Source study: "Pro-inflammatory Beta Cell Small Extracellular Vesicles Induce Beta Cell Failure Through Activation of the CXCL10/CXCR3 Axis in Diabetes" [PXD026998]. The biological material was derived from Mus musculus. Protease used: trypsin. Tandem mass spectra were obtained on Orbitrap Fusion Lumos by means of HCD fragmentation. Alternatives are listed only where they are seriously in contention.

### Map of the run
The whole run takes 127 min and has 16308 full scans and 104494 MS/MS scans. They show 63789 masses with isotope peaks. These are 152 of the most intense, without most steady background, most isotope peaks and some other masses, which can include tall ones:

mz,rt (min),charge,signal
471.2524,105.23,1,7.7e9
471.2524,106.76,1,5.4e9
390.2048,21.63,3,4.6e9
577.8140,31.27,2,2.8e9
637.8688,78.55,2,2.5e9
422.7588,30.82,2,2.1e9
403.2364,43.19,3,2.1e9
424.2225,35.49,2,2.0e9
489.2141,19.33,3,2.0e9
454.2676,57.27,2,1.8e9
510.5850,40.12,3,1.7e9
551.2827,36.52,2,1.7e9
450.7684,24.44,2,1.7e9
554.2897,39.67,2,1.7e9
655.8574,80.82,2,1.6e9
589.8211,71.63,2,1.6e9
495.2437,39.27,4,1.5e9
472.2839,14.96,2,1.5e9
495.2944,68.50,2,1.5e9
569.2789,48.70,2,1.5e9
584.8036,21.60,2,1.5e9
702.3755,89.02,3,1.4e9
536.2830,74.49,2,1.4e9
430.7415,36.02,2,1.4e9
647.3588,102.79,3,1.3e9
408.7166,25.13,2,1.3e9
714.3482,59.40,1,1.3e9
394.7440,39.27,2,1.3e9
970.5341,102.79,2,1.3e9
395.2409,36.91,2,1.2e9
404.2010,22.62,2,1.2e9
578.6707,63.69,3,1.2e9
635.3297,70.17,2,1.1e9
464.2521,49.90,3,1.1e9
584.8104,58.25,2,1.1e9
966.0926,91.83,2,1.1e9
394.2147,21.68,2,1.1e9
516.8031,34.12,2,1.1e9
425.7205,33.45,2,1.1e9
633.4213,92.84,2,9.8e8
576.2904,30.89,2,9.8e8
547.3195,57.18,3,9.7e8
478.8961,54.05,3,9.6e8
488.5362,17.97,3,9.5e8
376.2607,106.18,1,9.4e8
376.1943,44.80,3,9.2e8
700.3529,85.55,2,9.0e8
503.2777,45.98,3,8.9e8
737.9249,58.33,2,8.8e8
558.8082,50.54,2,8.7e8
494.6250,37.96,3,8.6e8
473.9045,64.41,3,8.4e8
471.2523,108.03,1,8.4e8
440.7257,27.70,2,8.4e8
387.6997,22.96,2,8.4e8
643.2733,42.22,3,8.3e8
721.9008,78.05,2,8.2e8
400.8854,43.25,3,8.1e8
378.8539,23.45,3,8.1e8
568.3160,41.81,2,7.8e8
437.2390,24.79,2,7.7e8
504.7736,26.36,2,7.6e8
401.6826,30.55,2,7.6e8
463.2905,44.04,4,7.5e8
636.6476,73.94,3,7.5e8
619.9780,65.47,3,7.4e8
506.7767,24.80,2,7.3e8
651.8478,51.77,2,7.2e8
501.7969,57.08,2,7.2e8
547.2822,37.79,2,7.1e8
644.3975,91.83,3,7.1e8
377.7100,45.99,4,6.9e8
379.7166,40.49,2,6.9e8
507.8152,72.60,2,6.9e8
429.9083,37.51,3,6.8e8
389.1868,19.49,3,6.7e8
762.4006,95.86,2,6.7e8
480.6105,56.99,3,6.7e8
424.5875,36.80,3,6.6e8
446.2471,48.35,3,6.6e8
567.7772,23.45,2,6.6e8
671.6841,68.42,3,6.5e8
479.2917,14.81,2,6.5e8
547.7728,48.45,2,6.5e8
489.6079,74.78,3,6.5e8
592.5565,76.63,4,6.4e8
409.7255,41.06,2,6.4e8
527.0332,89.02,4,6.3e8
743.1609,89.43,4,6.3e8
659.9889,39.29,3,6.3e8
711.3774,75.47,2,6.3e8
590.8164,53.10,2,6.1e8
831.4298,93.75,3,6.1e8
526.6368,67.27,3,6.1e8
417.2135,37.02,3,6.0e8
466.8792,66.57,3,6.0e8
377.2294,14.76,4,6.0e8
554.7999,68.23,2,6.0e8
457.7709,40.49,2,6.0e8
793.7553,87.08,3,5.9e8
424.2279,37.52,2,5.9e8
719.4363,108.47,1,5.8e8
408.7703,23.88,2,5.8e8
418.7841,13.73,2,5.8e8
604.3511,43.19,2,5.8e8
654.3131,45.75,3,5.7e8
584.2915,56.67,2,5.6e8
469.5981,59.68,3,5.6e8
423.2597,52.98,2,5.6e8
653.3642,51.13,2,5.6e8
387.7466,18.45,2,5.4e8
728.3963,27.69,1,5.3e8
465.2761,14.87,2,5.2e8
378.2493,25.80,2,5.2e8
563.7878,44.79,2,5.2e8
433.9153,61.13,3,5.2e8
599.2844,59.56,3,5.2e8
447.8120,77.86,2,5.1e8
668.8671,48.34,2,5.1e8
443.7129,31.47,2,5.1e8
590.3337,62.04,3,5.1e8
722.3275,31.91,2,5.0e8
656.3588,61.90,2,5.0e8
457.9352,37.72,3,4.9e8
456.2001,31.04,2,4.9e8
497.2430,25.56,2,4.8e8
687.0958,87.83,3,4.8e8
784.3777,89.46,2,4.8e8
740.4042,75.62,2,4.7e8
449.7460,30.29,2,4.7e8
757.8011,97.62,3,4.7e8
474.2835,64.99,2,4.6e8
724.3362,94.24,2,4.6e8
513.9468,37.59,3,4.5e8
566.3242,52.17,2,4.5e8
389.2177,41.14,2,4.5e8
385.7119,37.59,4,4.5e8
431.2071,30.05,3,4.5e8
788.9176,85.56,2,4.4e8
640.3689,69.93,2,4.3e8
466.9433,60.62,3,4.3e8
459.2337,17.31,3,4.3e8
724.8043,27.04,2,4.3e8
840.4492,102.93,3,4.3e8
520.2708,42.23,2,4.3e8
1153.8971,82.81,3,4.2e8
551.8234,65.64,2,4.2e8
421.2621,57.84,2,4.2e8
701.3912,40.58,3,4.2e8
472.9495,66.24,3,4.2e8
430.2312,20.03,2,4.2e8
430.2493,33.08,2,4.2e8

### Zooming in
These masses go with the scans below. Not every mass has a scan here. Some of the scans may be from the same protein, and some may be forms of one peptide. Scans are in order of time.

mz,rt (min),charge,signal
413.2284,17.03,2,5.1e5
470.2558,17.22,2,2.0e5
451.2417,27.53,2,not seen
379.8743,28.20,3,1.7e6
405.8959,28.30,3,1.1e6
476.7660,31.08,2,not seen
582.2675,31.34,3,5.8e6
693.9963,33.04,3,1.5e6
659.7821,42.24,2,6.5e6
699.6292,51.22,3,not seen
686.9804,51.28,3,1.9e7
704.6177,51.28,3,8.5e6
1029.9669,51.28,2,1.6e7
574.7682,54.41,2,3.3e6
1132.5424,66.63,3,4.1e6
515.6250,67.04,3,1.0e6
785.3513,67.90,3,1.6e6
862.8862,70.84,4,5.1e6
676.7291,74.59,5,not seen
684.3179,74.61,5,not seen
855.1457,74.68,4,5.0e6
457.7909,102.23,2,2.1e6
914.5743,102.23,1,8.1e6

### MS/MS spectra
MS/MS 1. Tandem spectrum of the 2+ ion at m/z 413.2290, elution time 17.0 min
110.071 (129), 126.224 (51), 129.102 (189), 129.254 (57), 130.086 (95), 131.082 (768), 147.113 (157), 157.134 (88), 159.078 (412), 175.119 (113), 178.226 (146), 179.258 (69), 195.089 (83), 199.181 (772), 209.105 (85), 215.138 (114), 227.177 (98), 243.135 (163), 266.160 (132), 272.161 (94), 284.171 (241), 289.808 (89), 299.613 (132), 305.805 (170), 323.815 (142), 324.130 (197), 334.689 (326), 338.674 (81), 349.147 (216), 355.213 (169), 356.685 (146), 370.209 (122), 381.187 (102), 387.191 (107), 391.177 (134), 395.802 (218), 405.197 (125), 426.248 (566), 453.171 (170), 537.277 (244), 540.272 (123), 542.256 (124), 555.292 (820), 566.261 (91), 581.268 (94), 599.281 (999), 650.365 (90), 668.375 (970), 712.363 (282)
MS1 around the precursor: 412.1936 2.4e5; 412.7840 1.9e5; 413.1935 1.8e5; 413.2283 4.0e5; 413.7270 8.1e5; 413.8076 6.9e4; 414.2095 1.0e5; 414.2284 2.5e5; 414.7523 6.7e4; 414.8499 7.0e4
Assigned peaks: 147.113 y1 +K, 405.197 y3 +EE, 542.256 y4 +H, 599.281 y5 +G, 712.363 y6 +I, 356.685 y6^2+, 227.177 b2 +LI, 129.102 y1-H2O, 130.086 y1-NH3, 387.191 y3-H2O, 581.268 y5-H2O, 199.181 a2, 324.130 internal GHE, 453.171 internal GHEE, 110.071 H immonium
Peptide call: LIGHEEK
Confidence in the match: 0.98
Alternatives: none close
Likely co-fragmented peptide: SALEAAHK [z=2] - 159.078 b2, 272.161 b3, 284.171 y2, 426.248 y4, 555.292 y5, 668.375 y6

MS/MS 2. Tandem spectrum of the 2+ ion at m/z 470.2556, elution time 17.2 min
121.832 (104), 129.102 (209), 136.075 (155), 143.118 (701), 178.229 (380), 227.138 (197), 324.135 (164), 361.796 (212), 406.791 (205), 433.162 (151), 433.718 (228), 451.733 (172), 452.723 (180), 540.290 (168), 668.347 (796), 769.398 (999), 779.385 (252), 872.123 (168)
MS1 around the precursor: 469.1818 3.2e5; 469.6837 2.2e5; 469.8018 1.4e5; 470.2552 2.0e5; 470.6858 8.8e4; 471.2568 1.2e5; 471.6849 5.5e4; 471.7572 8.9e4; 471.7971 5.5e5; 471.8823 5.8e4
Assigned peaks: 769.398 y6, 668.347 b6, 143.118 a2
Peptide call: LGDRPEPR
Confidence in the match: 0.75
Alternatives: none close

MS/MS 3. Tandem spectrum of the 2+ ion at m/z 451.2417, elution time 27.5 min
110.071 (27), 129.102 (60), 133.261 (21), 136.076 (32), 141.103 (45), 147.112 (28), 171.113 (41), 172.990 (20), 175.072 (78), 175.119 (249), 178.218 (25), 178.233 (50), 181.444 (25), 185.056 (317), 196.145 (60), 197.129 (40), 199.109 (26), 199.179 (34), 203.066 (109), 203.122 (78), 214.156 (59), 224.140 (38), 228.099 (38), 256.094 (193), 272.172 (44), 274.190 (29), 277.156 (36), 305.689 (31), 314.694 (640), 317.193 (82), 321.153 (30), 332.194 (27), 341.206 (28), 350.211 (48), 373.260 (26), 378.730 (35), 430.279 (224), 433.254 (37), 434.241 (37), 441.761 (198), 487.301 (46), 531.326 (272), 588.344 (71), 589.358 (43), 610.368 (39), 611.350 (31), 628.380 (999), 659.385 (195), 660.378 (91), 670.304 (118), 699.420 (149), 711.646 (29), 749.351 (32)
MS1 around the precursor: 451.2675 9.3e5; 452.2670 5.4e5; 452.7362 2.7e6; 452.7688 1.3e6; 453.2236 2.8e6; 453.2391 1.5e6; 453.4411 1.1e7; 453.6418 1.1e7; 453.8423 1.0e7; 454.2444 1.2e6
Assigned peaks: 175.119 y1 +R, 274.190 y2 +V, 373.260 y3 +V, 430.279 y4 +G, 531.326 y5 +T, 628.380 y6 +P, 314.694 y6^2+, 699.420 y7 +A, 350.211 y7^2+, 203.066 b2 +DS, 610.368 y6-H2O, 611.350 y6-NH3, 305.689 y6-H2O^2+, 341.206 y7-H2O^2+, 185.056 b2-H2O, 256.094 b3-H2O, 175.072 a2, 171.113 internal PT-CO, 199.109 internal PT
Peptide call: DSAPTGVVR
Confidence in the match: 0.99
Alternatives: none close

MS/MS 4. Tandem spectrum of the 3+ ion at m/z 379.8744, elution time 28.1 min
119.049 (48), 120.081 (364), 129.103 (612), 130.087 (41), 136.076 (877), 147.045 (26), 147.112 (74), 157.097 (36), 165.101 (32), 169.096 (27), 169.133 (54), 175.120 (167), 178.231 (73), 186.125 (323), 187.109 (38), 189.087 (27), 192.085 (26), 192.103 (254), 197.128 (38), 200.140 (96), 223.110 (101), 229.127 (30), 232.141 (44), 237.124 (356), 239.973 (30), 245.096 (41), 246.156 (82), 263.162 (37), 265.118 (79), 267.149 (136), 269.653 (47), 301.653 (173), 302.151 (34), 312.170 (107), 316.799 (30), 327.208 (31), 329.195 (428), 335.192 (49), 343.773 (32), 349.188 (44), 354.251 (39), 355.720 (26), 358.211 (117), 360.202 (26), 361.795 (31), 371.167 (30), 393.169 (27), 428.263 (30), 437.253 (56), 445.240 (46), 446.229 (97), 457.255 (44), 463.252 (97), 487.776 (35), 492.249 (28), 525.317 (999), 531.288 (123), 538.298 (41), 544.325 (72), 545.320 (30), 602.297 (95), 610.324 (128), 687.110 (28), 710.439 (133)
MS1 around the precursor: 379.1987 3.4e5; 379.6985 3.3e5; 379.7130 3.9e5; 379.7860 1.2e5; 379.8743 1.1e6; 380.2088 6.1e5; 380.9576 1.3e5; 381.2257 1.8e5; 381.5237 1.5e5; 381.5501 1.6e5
Assigned peaks: 175.120 y1 +R, 232.141 y2 +G, 329.195 y3 +P, 165.101 y3^2+, 428.263 y4 +V, 525.317 y5 +P, 263.162 y5^2+, 327.208 y6^2+ +K, 710.439 y7 +G, 355.720 y7^2+, 437.253 y8^2+ +Y, 487.776 y9^2+ +T, 265.118 b2 +YT, 312.170 y3-NH3, 237.124 a2, 169.133 internal PV-CO, 186.125 internal GK, 197.128 internal PV, 349.188 internal YGK, 136.076 Y immonium
Peptide call: YTYGKPVPGR
Confidence in the match: 0.99
Alternatives: none close

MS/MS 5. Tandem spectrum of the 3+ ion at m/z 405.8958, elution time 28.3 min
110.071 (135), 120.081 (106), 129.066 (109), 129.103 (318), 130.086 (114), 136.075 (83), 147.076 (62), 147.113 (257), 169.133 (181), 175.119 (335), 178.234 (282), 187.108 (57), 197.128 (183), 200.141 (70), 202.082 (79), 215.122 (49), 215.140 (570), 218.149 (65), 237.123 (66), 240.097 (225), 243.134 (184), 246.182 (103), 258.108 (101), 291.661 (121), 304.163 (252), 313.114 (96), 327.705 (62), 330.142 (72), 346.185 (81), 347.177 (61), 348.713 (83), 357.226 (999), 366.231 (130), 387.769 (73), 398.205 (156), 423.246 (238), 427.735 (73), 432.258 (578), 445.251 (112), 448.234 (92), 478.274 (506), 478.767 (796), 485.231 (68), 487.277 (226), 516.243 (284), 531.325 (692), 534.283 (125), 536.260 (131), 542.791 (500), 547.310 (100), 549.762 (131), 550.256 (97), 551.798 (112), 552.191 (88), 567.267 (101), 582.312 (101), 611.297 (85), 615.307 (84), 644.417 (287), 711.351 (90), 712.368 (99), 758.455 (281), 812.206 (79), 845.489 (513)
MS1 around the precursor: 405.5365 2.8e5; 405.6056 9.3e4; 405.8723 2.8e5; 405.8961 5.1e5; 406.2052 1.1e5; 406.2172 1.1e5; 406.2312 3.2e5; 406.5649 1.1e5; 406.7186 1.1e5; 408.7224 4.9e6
Assigned peaks: 175.119 y1 +R, 304.163 y2 +E, 432.258 y3 +K, 531.325 y4 +V, 644.417 y5 +I, 758.455 y6 +N, 845.489 y7 +S, 423.246 y7^2+, 487.277 y8^2+ +Q, 551.798 y9^2+ +E, 243.134 b2 +LE, 478.274 y8-H2O^2+, 478.767 y8-NH3^2+, 542.791 y9-H2O^2+, 215.140 a2, 202.082 internal SN, 240.097 internal EQ-H2O, 258.108 internal EQ, 330.142 internal QSN
Peptide call: LEQSNIVKER
Confidence in the match: 0.99
Alternatives: none close

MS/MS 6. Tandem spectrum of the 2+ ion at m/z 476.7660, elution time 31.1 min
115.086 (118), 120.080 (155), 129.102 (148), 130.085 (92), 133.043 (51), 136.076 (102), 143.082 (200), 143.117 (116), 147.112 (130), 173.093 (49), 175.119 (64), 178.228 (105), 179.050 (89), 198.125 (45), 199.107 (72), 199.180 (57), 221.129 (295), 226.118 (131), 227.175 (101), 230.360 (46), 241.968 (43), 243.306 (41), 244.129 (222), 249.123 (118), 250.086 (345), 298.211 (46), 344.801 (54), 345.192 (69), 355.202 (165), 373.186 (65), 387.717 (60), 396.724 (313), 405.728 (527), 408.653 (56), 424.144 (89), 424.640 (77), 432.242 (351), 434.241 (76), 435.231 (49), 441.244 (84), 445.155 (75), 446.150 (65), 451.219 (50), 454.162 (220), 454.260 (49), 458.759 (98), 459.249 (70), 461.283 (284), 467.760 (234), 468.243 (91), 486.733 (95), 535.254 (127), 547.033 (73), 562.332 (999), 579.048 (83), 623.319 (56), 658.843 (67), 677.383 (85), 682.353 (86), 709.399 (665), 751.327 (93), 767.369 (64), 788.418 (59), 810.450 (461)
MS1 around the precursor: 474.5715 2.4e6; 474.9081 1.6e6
Assigned peaks: 147.112 y1 +K, 461.283 y4 +SAR, 562.332 y5 +T, 709.399 y6 +F, 355.202 y6^2+, 810.450 y7 +T, 405.728 y7^2+, 441.244 y8^2+ +A, 143.082 b2 +AA, 244.129 b3 +T, 129.102 y1-H2O, 130.085 y1-NH3, 396.724 y7-H2O^2+, 432.242 y8-H2O^2+, 226.118 b3-H2O, 373.186 b4-H2O, 788.418 b8-H2O, 115.086 a2, 467.760 prec-H2O^2+, 468.243 prec-NH3^2+, 173.093 internal AT, 221.129 internal TF-CO, 249.123 internal TF, 120.080 F immonium
Peptide call: AATFTSARK
Confidence in the match: 0.99
Alternatives: none close

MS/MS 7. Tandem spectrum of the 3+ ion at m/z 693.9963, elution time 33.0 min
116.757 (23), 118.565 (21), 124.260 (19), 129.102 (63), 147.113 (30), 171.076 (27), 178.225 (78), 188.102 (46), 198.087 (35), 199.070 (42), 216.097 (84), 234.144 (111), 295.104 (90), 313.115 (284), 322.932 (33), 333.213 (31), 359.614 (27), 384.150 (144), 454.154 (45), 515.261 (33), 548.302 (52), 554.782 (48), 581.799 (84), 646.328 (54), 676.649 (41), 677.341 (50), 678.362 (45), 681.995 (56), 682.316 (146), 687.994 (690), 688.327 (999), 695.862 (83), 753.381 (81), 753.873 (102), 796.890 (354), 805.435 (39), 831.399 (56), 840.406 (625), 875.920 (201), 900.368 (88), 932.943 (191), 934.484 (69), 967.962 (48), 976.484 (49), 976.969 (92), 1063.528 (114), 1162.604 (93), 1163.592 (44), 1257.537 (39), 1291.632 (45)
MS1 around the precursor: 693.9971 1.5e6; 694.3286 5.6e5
Assigned peaks: 147.113 y1 +K, 234.144 y2 +S, 333.213 y3 +V, 548.302 y5 +TN, 677.341 y6 +E, 805.435 y7 +K, 934.484 y8 +E, 1063.528 y9 +E, 1162.604 y10 +V, 581.799 y10^2+, 1291.632 y11 +E, 646.328 y11^2+, 695.862 y12^2+ +V, 753.381 y13^2+ +D, 796.890 y14^2+ +S, 840.406 y15^2+ +S, 875.920 y16^2+ +A, 932.943 y17^2+ +N, 216.097 b2 +QS, 129.102 y1-H2O, 831.399 y15-H2O^2+, 967.962 y18-NH3^2+, 198.087 b2-H2O, 199.070 b2-NH3, 313.115 b3-NH3, 384.150 b4-NH3, 900.368 b9-H2O, 1257.537 b12-H2O, 188.102 a2, 687.994 prec-H2O^3+, 688.327 prec-NH3^3+
Peptide call: QSNASSDVEVEEKETNVSK
Confidence in the match: 0.99
Alternatives: none close

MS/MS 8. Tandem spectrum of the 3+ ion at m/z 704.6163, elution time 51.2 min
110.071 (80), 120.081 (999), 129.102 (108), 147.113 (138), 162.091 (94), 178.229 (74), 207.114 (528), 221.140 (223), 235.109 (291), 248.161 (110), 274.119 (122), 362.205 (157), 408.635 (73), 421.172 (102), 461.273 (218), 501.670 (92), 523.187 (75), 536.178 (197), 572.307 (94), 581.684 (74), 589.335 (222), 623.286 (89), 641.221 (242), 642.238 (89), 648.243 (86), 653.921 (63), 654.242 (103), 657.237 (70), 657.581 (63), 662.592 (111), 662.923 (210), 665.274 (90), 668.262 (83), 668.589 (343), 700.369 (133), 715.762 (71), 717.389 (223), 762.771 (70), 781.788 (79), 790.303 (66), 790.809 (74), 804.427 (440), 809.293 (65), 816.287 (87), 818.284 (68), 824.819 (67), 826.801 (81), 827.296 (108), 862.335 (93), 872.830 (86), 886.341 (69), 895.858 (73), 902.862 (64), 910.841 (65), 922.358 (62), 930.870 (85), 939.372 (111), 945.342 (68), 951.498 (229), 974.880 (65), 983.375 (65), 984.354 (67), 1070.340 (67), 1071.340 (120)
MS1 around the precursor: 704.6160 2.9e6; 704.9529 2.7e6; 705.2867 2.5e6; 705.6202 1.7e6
Assigned peaks: 147.113 y1 +K, 248.161 y2 +T, 362.205 y3 +N, 461.273 y4 +V, 589.335 y5 +Q, 717.389 y6 +Q, 804.427 y7 +S, 951.498 y8 +F, 939.372 y16^2+, 235.109 b2 +FS, 421.172 b4 +GE, 129.102 y1-H2O, 572.307 y5-NH3, 700.369 y6-NH3, 930.870 y16-NH3^2+, 274.119 b3-H2O, 207.114 a2, 120.081 F immonium
Peptide call: FSGELNNEGC(cam)FSQQVNTK + an iron(III) ion in place of three protons (+52.911 Da) (site open)
Confidence in the match: 0.90
Alternatives: none close

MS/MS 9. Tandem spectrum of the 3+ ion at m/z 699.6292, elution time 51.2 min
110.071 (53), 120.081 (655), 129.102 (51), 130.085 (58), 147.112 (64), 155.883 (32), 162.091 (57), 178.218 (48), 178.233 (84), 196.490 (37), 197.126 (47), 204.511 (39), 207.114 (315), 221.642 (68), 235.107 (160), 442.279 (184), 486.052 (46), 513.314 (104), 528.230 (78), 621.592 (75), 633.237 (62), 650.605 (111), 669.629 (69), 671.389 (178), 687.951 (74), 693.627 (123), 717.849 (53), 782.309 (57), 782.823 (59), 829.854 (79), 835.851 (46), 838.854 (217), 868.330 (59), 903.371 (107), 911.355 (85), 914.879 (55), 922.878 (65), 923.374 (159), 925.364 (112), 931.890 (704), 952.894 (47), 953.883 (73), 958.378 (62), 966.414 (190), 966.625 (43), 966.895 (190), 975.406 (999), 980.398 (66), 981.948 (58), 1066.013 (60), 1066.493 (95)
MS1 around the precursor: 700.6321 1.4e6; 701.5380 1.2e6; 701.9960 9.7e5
Assigned peaks: 147.112 y1 +K, 782.309 y13^2+, 838.854 y14^2+ +L, 903.371 y15^2+ +E, 931.890 y16^2+ +G, 621.592 y16^3+, 975.406 y17^2+ +S, 650.605 y17^3+, 235.107 b2 +FS, 129.102 y1-H2O, 130.085 y1-NH3, 829.854 y14-H2O^2+, 922.878 y16-H2O^2+, 923.374 y16-NH3^2+, 966.895 y17-NH3^2+, 207.114 a2, 693.627 prec-H2O^3+, 120.081 F immonium
Peptide call: FSGELNNEGC(cam)FSQQVNTK with a calcium ion in place of two protons (+37.947 Da) (unlocalised)
Confidence in the match: 0.40
Alternatives: none close

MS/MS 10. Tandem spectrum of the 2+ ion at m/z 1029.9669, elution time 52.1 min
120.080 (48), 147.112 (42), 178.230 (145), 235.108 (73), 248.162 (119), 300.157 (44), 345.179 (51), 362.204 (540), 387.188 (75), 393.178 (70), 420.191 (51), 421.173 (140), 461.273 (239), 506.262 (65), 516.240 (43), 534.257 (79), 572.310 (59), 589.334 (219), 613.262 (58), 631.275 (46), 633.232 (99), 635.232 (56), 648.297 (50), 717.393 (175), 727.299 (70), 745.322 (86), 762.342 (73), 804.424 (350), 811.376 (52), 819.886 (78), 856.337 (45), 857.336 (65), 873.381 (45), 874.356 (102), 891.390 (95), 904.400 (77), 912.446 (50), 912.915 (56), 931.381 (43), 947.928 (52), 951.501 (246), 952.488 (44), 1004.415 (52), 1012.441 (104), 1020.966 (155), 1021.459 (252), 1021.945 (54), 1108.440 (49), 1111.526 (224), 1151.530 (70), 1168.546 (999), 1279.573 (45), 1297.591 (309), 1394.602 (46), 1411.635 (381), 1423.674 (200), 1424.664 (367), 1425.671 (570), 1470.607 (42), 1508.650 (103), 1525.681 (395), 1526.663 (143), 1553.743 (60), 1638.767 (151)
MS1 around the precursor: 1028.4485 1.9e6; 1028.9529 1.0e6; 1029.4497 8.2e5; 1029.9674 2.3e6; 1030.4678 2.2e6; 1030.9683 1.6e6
Compared with scan 8, the neutral mass is about 52.91 Da lighter. Recurring here: that scan's y1, y2, y3, y4, y5, y6, y7 and y8. Shifted by that mass, divided by the ion's charge: scan 8's y16^2+ to 912.915.
Assigned peaks: 147.112 y1 +K, 248.162 y2 +T, 362.204 y3 +N, 461.273 y4 +V, 589.334 y5 +Q, 717.393 y6 +Q, 804.424 y7 +S, 951.501 y8 +F, 1111.526 y9 +C(cam), 1168.546 y10 +G, 1297.591 y11 +E, 1411.635 y12 +N, 1525.681 y13 +N, 1638.767 y14 +L, 819.886 y14^2+, 912.915 y16^2+ +GE, 235.108 b2 +FS, 421.173 b4 +GE, 534.257 b5 +L, 648.297 b6 +N, 762.342 b7 +N, 891.390 b8 +E, 1108.440 b10 +GC(cam), 1470.607 b13 +FSQ, 345.179 y3-NH3, 572.310 y5-NH3, 1151.530 y10-NH3, 1279.573 y11-H2O, 1394.602 y12-NH3, 1508.650 y13-NH3, 811.376 y14-NH3^2+, 904.400 y16-NH3^2+, 947.928 y17-NH3^2+, 516.240 b5-H2O, 631.275 b6-NH3, 745.322 b7-NH3, 873.381 b8-H2O, 874.356 b8-NH3, 931.381 b9-NH3, 393.178 a4, 506.262 a5, 1020.966 prec-H2O^2+, 1021.459 prec-NH3^2+, 300.157 internal GEL, 387.188 internal SGEL, 120.080 F immonium
Peptide call: FSGELNNEGC(cam)FSQQVNTK
Confidence in the match: 0.99
Alternatives: none close

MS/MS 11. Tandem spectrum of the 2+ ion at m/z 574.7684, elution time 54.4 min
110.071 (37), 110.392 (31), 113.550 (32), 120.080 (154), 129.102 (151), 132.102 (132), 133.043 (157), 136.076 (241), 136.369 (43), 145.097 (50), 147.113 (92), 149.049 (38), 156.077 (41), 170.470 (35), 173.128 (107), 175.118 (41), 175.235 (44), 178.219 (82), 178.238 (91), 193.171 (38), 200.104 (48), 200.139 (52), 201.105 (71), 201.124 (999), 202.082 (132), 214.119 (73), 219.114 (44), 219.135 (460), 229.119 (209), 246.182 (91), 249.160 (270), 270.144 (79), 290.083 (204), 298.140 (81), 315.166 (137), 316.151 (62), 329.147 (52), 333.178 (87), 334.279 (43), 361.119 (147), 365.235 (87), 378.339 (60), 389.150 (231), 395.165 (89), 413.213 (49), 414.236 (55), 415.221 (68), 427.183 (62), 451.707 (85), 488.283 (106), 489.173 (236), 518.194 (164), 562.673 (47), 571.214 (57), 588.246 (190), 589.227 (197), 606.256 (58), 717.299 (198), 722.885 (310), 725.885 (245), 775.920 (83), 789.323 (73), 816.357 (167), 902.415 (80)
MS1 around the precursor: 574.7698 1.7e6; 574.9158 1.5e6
Assigned peaks: 132.102 y1 +L, 219.135 y2 +S, 333.178 y3 +N, 229.119 b2 +DI, 389.150 b3 +C(cam), 518.194 b4 +E, 589.227 b5 +A, 816.357 b7 +QV, 315.166 y3-H2O, 316.151 y3-NH3, 414.236 y4-H2O, 415.221 y4-NH3, 902.415 y8-H2O, 571.214 b5-H2O, 201.124 a2, 200.104 internal AQ, 202.082 internal NS, 214.119 internal VN, 290.083 internal C(cam)E, 329.147 internal EAQ, 361.119 internal C(cam)EA, 413.213 internal AQVN, 133.043 C(cam) immonium
Peptide call: DIC(cam)EAQVNSL
Confidence in the match: 0.99
Alternatives: none close

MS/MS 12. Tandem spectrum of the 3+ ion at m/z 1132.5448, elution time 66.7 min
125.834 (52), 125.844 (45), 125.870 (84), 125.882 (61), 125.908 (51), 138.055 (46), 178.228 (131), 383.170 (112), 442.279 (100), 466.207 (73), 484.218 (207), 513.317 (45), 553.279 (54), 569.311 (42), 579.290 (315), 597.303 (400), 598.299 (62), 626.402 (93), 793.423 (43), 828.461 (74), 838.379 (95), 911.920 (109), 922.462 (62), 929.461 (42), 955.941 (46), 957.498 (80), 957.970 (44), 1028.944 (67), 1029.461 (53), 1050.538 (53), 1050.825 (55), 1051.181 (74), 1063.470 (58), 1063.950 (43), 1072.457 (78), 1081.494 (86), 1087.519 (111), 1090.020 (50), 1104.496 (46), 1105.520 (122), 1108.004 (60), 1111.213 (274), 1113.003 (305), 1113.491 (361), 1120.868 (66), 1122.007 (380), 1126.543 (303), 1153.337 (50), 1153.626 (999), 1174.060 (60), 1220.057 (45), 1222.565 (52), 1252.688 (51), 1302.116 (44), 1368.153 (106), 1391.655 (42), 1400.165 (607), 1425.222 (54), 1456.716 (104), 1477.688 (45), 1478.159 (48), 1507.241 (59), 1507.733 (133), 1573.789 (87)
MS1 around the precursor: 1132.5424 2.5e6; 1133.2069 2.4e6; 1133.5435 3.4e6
Assigned peaks: 442.279 y4, 513.317 y5 +A, 626.402 y6 +I, 828.461 y8 +SD, 957.498 y9 +E, 1153.626 y11 +PV, 1252.688 y12 +V, 1573.789 y15 +SM(ox)S, 929.461 y17^2+ +HF, 957.970 y18^2+ +G, 1087.519 y20^2+ +MQ, 1302.116 y24^2+, 1400.165 y26^2+ +PV, 1456.716 y27^2+ +L, 1507.241 y28^2+ +T, 383.170 b4, 484.218 b5 +T, 597.303 b6 +L, 793.423 b8 +PV, 922.462 b9 +E, 1050.538 b10 +Q, 1222.565 b12 +GD, 838.379 b16^2+, 911.920 b17^2+ +F, 1028.944 b19^2+ +SM(ox), 1072.457 b20^2+ +S, 1122.007 b21^2+ +V, 1220.057 b23^2+ +PV, 1477.688 b28^2+, 1391.655 y26-NH3^2+, 466.207 b5-H2O, 579.290 b6-H2O, 1063.470 b20-H2O^2+, 1063.950 b20-NH3^2+, 1113.003 b21-H2O^2+, 1113.491 b21-NH3^2+, 1111.213 prec-CH4SO^3+, 1126.543 prec-H2O^3+, 1507.733 y28^2+ 13C
Peptide call: SGTHTLPVEQGDMQGHFSM(ox)SVPVESDIAPVAR
Confidence in the match: 0.99
Alternatives: none close

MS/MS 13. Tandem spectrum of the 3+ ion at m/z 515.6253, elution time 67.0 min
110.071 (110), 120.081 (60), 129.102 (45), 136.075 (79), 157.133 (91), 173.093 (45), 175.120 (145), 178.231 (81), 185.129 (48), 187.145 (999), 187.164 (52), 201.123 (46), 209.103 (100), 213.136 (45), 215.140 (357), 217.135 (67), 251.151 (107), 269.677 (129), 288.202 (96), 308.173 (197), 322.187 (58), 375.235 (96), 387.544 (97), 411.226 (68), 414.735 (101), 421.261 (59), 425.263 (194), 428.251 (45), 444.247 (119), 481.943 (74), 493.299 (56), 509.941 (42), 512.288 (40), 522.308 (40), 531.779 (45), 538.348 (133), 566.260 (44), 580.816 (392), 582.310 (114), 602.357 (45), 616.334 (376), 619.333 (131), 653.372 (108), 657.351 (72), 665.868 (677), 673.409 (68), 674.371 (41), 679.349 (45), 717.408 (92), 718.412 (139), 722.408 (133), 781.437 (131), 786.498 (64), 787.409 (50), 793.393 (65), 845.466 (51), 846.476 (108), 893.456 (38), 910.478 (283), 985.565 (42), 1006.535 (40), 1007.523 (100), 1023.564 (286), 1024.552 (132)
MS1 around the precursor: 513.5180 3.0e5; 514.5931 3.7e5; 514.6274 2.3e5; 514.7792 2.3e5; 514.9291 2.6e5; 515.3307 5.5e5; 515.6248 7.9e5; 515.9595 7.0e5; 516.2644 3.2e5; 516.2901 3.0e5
Assigned peaks: 175.120 y1 +R, 288.202 y2 +L, 425.263 y3 +H, 213.136 y3^2+, 538.348 y4 +I, 269.677 y4^2+, 653.372 y5 +D, 781.437 y6 +Q, 910.478 y7 +E, 1023.564 y8 +I, 512.288 y8^2+, 580.816 y9^2+ +H, 616.334 y10^2+ +A, 411.226 y10^3+, 665.868 y11^2+ +V, 444.247 y11^3+, 722.408 y12^2+ +L, 481.943 y12^3+, 215.140 b2 +TL, 522.308 b5 +VAH, 1007.523 b9, 893.456 y7-NH3, 1006.535 y8-NH3, 657.351 y11-NH3^2+, 187.145 a2, 209.103 internal AH, 251.151 internal HI, 308.173 internal VAH, 322.187 internal AHI, 421.261 internal LVAH, 110.071 H immonium
Peptide call: TLVAHIEQDIHLR
Confidence in the match: 0.99
Alternatives: none close

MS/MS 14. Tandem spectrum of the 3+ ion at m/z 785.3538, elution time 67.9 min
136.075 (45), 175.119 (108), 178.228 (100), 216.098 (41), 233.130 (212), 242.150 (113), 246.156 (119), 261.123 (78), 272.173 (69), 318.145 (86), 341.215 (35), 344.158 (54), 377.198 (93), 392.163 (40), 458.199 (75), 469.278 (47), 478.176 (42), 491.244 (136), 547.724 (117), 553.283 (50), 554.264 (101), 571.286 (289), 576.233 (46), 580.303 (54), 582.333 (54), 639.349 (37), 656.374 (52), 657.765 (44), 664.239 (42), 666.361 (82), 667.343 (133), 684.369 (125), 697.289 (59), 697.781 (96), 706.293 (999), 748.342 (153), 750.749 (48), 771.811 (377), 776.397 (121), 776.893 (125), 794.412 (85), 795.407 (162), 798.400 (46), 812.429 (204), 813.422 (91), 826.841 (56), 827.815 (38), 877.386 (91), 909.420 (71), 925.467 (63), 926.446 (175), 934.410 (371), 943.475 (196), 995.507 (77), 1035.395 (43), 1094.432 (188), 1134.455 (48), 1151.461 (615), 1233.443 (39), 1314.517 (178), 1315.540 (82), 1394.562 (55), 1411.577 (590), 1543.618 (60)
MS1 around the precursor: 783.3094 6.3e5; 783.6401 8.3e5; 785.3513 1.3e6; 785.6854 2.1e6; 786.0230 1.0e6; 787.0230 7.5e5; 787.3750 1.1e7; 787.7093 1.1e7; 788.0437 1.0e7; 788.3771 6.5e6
Assigned peaks: 175.119 y1 +R, 246.156 y2 +A, 377.198 y3 +M, 491.244 y4 +N, 748.342 y6 +EQ, 934.410 y7 +W, 1094.432 y8 +C(cam), 547.724 y8^2+, 1151.461 y9 +G, 576.233 y9^2+, 1314.517 y10 +Y, 657.765 y10^2+, 1411.577 y11 +P, 706.293 y11^2+, 771.811 y12^2+ +M, 216.098 b2 +NT, 344.158 b3 +Q, 458.199 b4 +N, 571.286 b5 +L, 684.369 b6 +L, 812.429 b7 +Q, 943.475 b8 +M, 1134.455 y9-NH3, 1394.562 y11-NH3, 697.289 y11-H2O^2+, 697.781 y11-NH3^2+, 826.841 y13-H2O^2+, 553.283 b5-H2O, 554.264 b5-NH3, 666.361 b6-H2O, 667.343 b6-NH3, 794.412 b7-H2O, 795.407 b7-NH3, 925.467 b8-H2O, 926.446 b8-NH3, 656.374 a6, 233.130 internal PY-CO, 242.150 internal LQ, 261.123 internal PY, 318.145 internal PYG, 392.163 internal MPY, 469.278 internal QNLL, 478.176 internal PYGC(cam), 136.075 Y immonium
Peptide call: NTQNLLQMPYGC(cam)WEQNMAR
Confidence in the match: 0.75
Alternatives: none close

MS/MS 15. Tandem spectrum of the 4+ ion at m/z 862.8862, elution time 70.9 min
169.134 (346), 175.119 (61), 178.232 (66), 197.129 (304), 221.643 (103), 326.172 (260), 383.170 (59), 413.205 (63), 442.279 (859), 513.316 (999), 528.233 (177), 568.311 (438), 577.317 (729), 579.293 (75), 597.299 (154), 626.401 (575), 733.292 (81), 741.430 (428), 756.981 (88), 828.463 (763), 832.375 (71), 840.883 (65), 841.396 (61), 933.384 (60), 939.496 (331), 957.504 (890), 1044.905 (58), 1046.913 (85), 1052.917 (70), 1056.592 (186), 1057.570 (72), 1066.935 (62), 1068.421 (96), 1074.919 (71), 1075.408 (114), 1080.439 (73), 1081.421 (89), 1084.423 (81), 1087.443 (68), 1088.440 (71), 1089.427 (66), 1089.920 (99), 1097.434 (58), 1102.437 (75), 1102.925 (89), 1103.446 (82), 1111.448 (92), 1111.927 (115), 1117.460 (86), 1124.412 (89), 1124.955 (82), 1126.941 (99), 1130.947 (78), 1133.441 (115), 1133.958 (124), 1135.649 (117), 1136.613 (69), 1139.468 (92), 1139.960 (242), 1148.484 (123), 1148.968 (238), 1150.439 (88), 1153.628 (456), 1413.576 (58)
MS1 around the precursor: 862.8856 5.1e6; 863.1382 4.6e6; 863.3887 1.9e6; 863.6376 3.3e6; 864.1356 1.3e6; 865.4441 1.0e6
Assigned peaks: 175.119 y1 +R, 442.279 y4 +PVA, 221.643 y4^2+, 513.316 y5 +A, 626.401 y6 +I, 741.430 y7 +D, 828.463 y8 +S, 957.504 y9 +E, 1153.628 y11 +PV, 577.317 y11^2+, 383.170 b4, 597.299 b6 +TL, 1103.446 b10, 939.496 y9-H2O, 568.311 y11-H2O^2+, 579.293 b6-H2O, 1089.920 b20-H2O^2+, 169.134 internal PV-CO, 197.129 internal PV, 326.172 internal PVE, 413.205 internal PVES, 528.233 internal PVESD
Peptide call: SGTHTLPVEQGDMQGHFSM(ox)SVPVESDIAPVAR, carrying an iron(III) ion in place of three protons (+52.911 Da) at an undetermined site
Confidence in the match: 0.20
Alternatives: SGTHTLPVEQGDM(ox)QGHFSMSVPVESDIAPVAR with an iron(III) ion in place of three protons (+52.911 Da); the site is not settled, probability 0.20

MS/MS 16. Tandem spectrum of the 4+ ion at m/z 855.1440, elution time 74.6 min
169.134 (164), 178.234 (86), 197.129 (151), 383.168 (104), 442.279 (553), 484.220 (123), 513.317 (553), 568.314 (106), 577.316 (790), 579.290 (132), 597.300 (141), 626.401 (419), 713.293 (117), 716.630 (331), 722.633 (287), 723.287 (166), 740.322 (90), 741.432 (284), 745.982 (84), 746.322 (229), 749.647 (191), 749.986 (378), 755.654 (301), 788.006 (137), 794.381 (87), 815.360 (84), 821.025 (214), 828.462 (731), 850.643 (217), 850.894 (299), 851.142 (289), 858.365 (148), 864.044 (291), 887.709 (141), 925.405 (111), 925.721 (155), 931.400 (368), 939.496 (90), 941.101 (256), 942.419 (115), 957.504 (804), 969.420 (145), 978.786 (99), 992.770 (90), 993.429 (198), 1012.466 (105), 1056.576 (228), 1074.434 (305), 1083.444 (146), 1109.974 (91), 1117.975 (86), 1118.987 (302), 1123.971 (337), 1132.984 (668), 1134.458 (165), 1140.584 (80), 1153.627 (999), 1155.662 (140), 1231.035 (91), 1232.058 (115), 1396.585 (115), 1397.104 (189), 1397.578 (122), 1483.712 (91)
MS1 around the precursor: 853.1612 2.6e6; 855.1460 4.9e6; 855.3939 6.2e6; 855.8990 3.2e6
Assigned peaks: 442.279 y4, 513.317 y5 +A, 626.401 y6 +I, 741.432 y7 +D, 828.462 y8 +S, 957.504 y9 +E, 1056.576 y10 +V, 1153.627 y11 +P, 577.316 y11^2+, 941.101 y26^3+, 978.786 y27^3+ +L, 1012.466 y28^3+ +T, 383.168 b4, 484.220 b5 +T, 597.300 b6 +L, 1083.444 b20^2+, 722.633 b20^3+, 1132.984 b21^2+ +V, 755.654 b21^3+, 788.006 b22^3+ +P, 1231.035 b23^2+ +V, 821.025 b23^3+, 864.044 b24^3+ +E, 1396.585 b26^2+ +SD, 931.400 b26^3+, 992.770 b28^3+ +IA, 939.496 y9-H2O, 568.314 y11-H2O^2+, 579.290 b6-H2O, 1074.434 b20-H2O^2+, 1123.971 b21-H2O^2+, 850.643 prec-H2O^4+, 850.894 prec-NH3^4+, 169.134 internal PV-CO, 197.129 internal PV, 851.142 prec-NH3^4+ 13C
Peptide call: SGTHTLPVEQGDMQGHFSMSVPVESDIAPVAR plus a calcium ion in place of two protons (+37.947 Da), site not determined
Confidence in the match: 0.40
Alternatives: none close

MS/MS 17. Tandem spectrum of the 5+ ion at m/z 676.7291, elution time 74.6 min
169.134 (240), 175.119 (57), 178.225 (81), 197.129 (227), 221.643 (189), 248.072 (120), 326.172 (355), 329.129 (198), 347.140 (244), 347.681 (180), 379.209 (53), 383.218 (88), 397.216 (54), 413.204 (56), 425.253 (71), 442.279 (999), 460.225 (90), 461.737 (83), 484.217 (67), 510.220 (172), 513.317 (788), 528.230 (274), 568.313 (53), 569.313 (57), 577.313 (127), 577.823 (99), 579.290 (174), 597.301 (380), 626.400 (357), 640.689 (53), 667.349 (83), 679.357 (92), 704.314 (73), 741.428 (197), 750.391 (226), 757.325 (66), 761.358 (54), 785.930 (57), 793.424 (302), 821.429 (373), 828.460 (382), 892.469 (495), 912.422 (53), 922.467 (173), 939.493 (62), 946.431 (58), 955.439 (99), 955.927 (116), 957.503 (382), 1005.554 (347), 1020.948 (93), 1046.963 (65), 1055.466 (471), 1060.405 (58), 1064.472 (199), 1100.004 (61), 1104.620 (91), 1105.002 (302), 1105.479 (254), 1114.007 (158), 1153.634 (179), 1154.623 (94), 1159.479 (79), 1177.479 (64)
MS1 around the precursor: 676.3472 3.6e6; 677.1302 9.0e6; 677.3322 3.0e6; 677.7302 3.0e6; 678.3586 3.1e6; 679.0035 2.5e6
Against scan 12, this peptide measures about 16.00 Da lighter. Shared peaks include scan 12's b8, b9, y4, y5, y6, y8, y9 and y11. Moved by the same mass, divided by the ion's charge: scan 12's b19^2+ to 1020.948, b20^2+ to 1064.472, b21^2+ to 1114.007.
Assigned peaks: 175.119 y1 +R, 442.279 y4 +PVA, 221.643 y4^2+, 513.317 y5 +A, 626.400 y6 +I, 741.428 y7 +D, 828.460 y8 +S, 957.503 y9 +E, 1153.634 y11 +PV, 577.313 y11^2+, 484.217 b5, 597.301 b6 +L, 347.681 b7^2+ +P, 793.424 b8 +V, 397.216 b8^2+, 922.467 b9 +E, 461.737 b9^2+, 955.439 b18^2+, 1020.948 b19^2+ +M, 1064.472 b20^2+ +S, 1114.007 b21^2+ +V, 425.253 y4-NH3, 939.493 y9-H2O, 568.313 y11-H2O^2+, 579.290 b6-H2O, 946.431 b18-H2O^2+, 1055.466 b20-H2O^2+, 1105.002 b21-H2O^2+, 169.134 internal PV-CO, 197.129 internal PV, 326.172 internal PVE, 413.204 internal PVES, 528.230 internal PVESD
Peptide call: SGTHTLPVEQGDMQGHFSMSVPVESDIAPVAR
Confidence in the match: 0.99
Alternatives: none close

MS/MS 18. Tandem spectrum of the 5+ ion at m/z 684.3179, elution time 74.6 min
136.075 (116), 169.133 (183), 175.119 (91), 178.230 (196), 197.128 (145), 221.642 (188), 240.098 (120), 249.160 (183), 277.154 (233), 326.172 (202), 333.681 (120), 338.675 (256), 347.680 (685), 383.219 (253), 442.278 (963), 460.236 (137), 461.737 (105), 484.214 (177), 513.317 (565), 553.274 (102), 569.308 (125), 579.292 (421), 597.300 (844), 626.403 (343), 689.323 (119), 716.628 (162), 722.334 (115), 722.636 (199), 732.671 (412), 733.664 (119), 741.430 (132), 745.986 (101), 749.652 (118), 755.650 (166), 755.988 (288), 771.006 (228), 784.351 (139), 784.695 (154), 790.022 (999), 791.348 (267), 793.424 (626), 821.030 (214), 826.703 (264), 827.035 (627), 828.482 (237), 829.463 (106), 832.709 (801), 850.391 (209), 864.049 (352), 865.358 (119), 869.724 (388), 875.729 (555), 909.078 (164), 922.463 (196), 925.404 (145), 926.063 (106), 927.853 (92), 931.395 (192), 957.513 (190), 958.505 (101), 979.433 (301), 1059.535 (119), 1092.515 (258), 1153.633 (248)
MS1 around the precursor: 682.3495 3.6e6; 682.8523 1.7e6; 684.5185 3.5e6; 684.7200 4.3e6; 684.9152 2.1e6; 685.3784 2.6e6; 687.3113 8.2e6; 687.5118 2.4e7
Compared with scan 17, this peptide measures about 37.94 Da heavier. The peaks in common include that scan's y1, y4, y4^2+, y5, y6, y7, y9 and y11.
Assigned peaks: 175.119 y1 +R, 442.278 y4 +PVA, 221.642 y4^2+, 513.317 y5 +A, 626.403 y6 +I, 741.430 y7 +D, 957.513 y9 +ES, 1153.633 y11 +PV, 771.006 y21^3+, 790.022 y22^3+ +G, 832.709 y23^3+ +Q, 875.729 y24^3+ +E, 484.214 b5, 597.300 b6 +L, 347.680 b7^2+ +P, 793.424 b8 +V, 922.463 b9 +E, 461.737 b9^2+, 722.636 b20^3+, 755.650 b21^3+ +V, 821.030 b23^3+ +PV, 864.049 b24^3+ +E, 931.395 b26^3+ +SD, 579.292 b6-H2O, 338.675 b7-H2O^2+, 569.308 a6, 169.133 internal PV-CO, 197.128 internal PV, 326.172 internal PVE, 755.988 b21^3+ 13C
Peptide call: SGTHTLPVEQGDMQGHFSMSVPVESDIAPVAR with a calcium ion in place of two protons (+37.947 Da) (unlocalised)
Confidence in the match: 0.90
Alternatives: none close

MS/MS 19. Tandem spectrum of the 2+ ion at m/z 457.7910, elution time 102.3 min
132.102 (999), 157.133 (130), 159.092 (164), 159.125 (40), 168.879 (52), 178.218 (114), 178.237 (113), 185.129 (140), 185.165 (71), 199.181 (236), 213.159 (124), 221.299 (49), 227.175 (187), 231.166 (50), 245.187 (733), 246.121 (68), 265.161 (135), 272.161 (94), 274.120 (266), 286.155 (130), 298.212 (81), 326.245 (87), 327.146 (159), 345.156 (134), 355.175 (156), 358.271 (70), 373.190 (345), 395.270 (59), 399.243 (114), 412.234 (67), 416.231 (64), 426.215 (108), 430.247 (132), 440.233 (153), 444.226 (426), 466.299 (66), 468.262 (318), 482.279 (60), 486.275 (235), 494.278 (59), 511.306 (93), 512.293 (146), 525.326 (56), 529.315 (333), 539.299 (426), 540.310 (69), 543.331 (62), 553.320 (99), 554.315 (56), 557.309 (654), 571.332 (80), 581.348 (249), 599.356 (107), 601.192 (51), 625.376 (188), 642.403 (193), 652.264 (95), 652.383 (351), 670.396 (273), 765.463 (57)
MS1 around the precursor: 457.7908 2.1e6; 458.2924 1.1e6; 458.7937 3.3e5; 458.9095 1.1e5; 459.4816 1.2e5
Assigned peaks: 132.102 y1 +L, 245.187 y2 +L, 358.271 y3 +L, 444.226 b4, 557.309 b5 +I, 670.396 b6 +L, 227.175 y2-H2O, 426.215 b4-H2O, 539.299 b5-H2O, 652.383 b6-H2O, 765.463 b7-H2O, 416.231 a4, 529.315 a5, 642.403 a6, 430.247 internal GKMI
Peptide call: (+26)-TGKMILLL
Confidence in the match: 0.90
Alternatives: none close

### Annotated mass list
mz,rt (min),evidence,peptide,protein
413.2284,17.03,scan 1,LIGHEEK,Irgm2
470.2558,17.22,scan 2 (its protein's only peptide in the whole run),LGDRPEPR (uncertain),"Jph3, if the peptide is right (rests on one peptide)"
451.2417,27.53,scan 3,DSAPTGVVR,Irgm2 (or a close relative)
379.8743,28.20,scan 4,YTYGKPVPGR,-
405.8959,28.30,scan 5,LEQSNIVKER,Fkbp4
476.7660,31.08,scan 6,AATFTSARK,-
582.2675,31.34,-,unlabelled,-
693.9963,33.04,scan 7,QSNASSDVEVEEKETNVSK,Psip1
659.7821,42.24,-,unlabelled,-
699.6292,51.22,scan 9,"FSGELNNEGC(cam)FSQQVNTK plus a calcium ion in place of two protons (+37.947 Da), site not determined (only a guess)",-
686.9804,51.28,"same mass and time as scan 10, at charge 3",FSGELNNEGC(cam)FSQQVNTK,-
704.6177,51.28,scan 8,FSGELNNEGC(cam)FSQQVNTK with an iron(III) ion in place of three protons (+52.911 Da) (unlocalised),-
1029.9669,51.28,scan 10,FSGELNNEGC(cam)FSQQVNTK,-
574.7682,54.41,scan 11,DIC(cam)EAQVNSL,-
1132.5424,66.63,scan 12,SGTHTLPVEQGDMQGHFSM(ox)SVPVESDIAPVAR,-
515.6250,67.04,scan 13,TLVAHIEQDIHLR,Ifit1
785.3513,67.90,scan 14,NTQNLLQMPYGC(cam)WEQNMAR (uncertain),-
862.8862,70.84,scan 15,"SGTHTLPVEQGDMQGHFSM(ox)SVPVESDIAPVAR and an iron(III) ion in place of three protons (+52.911 Da), position not fixed by the fragments (only a guess)",-
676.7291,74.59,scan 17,SGTHTLPVEQGDMQGHFSMSVPVESDIAPVAR,-
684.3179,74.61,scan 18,SGTHTLPVEQGDMQGHFSMSVPVESDIAPVAR + a calcium ion in place of two protons (+37.947 Da) (site open),-
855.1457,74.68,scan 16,SGTHTLPVEQGDMQGHFSMSVPVESDIAPVAR with a calcium ion in place of two protons (+37.947 Da) (unlocalised) (only a guess),-
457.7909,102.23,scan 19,(+26)-TGKMILLL,-
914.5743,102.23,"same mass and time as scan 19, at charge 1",(+26)-TGKMILLL,-

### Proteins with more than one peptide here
- Scans 1 and 3: 2 peptides of Immunity-related GTPase family M protein 2 (Irgm2, A0A140LIF8). These scans cover residues 86-101 of its 395 residues. 1 of the peptides could also come from a close relative.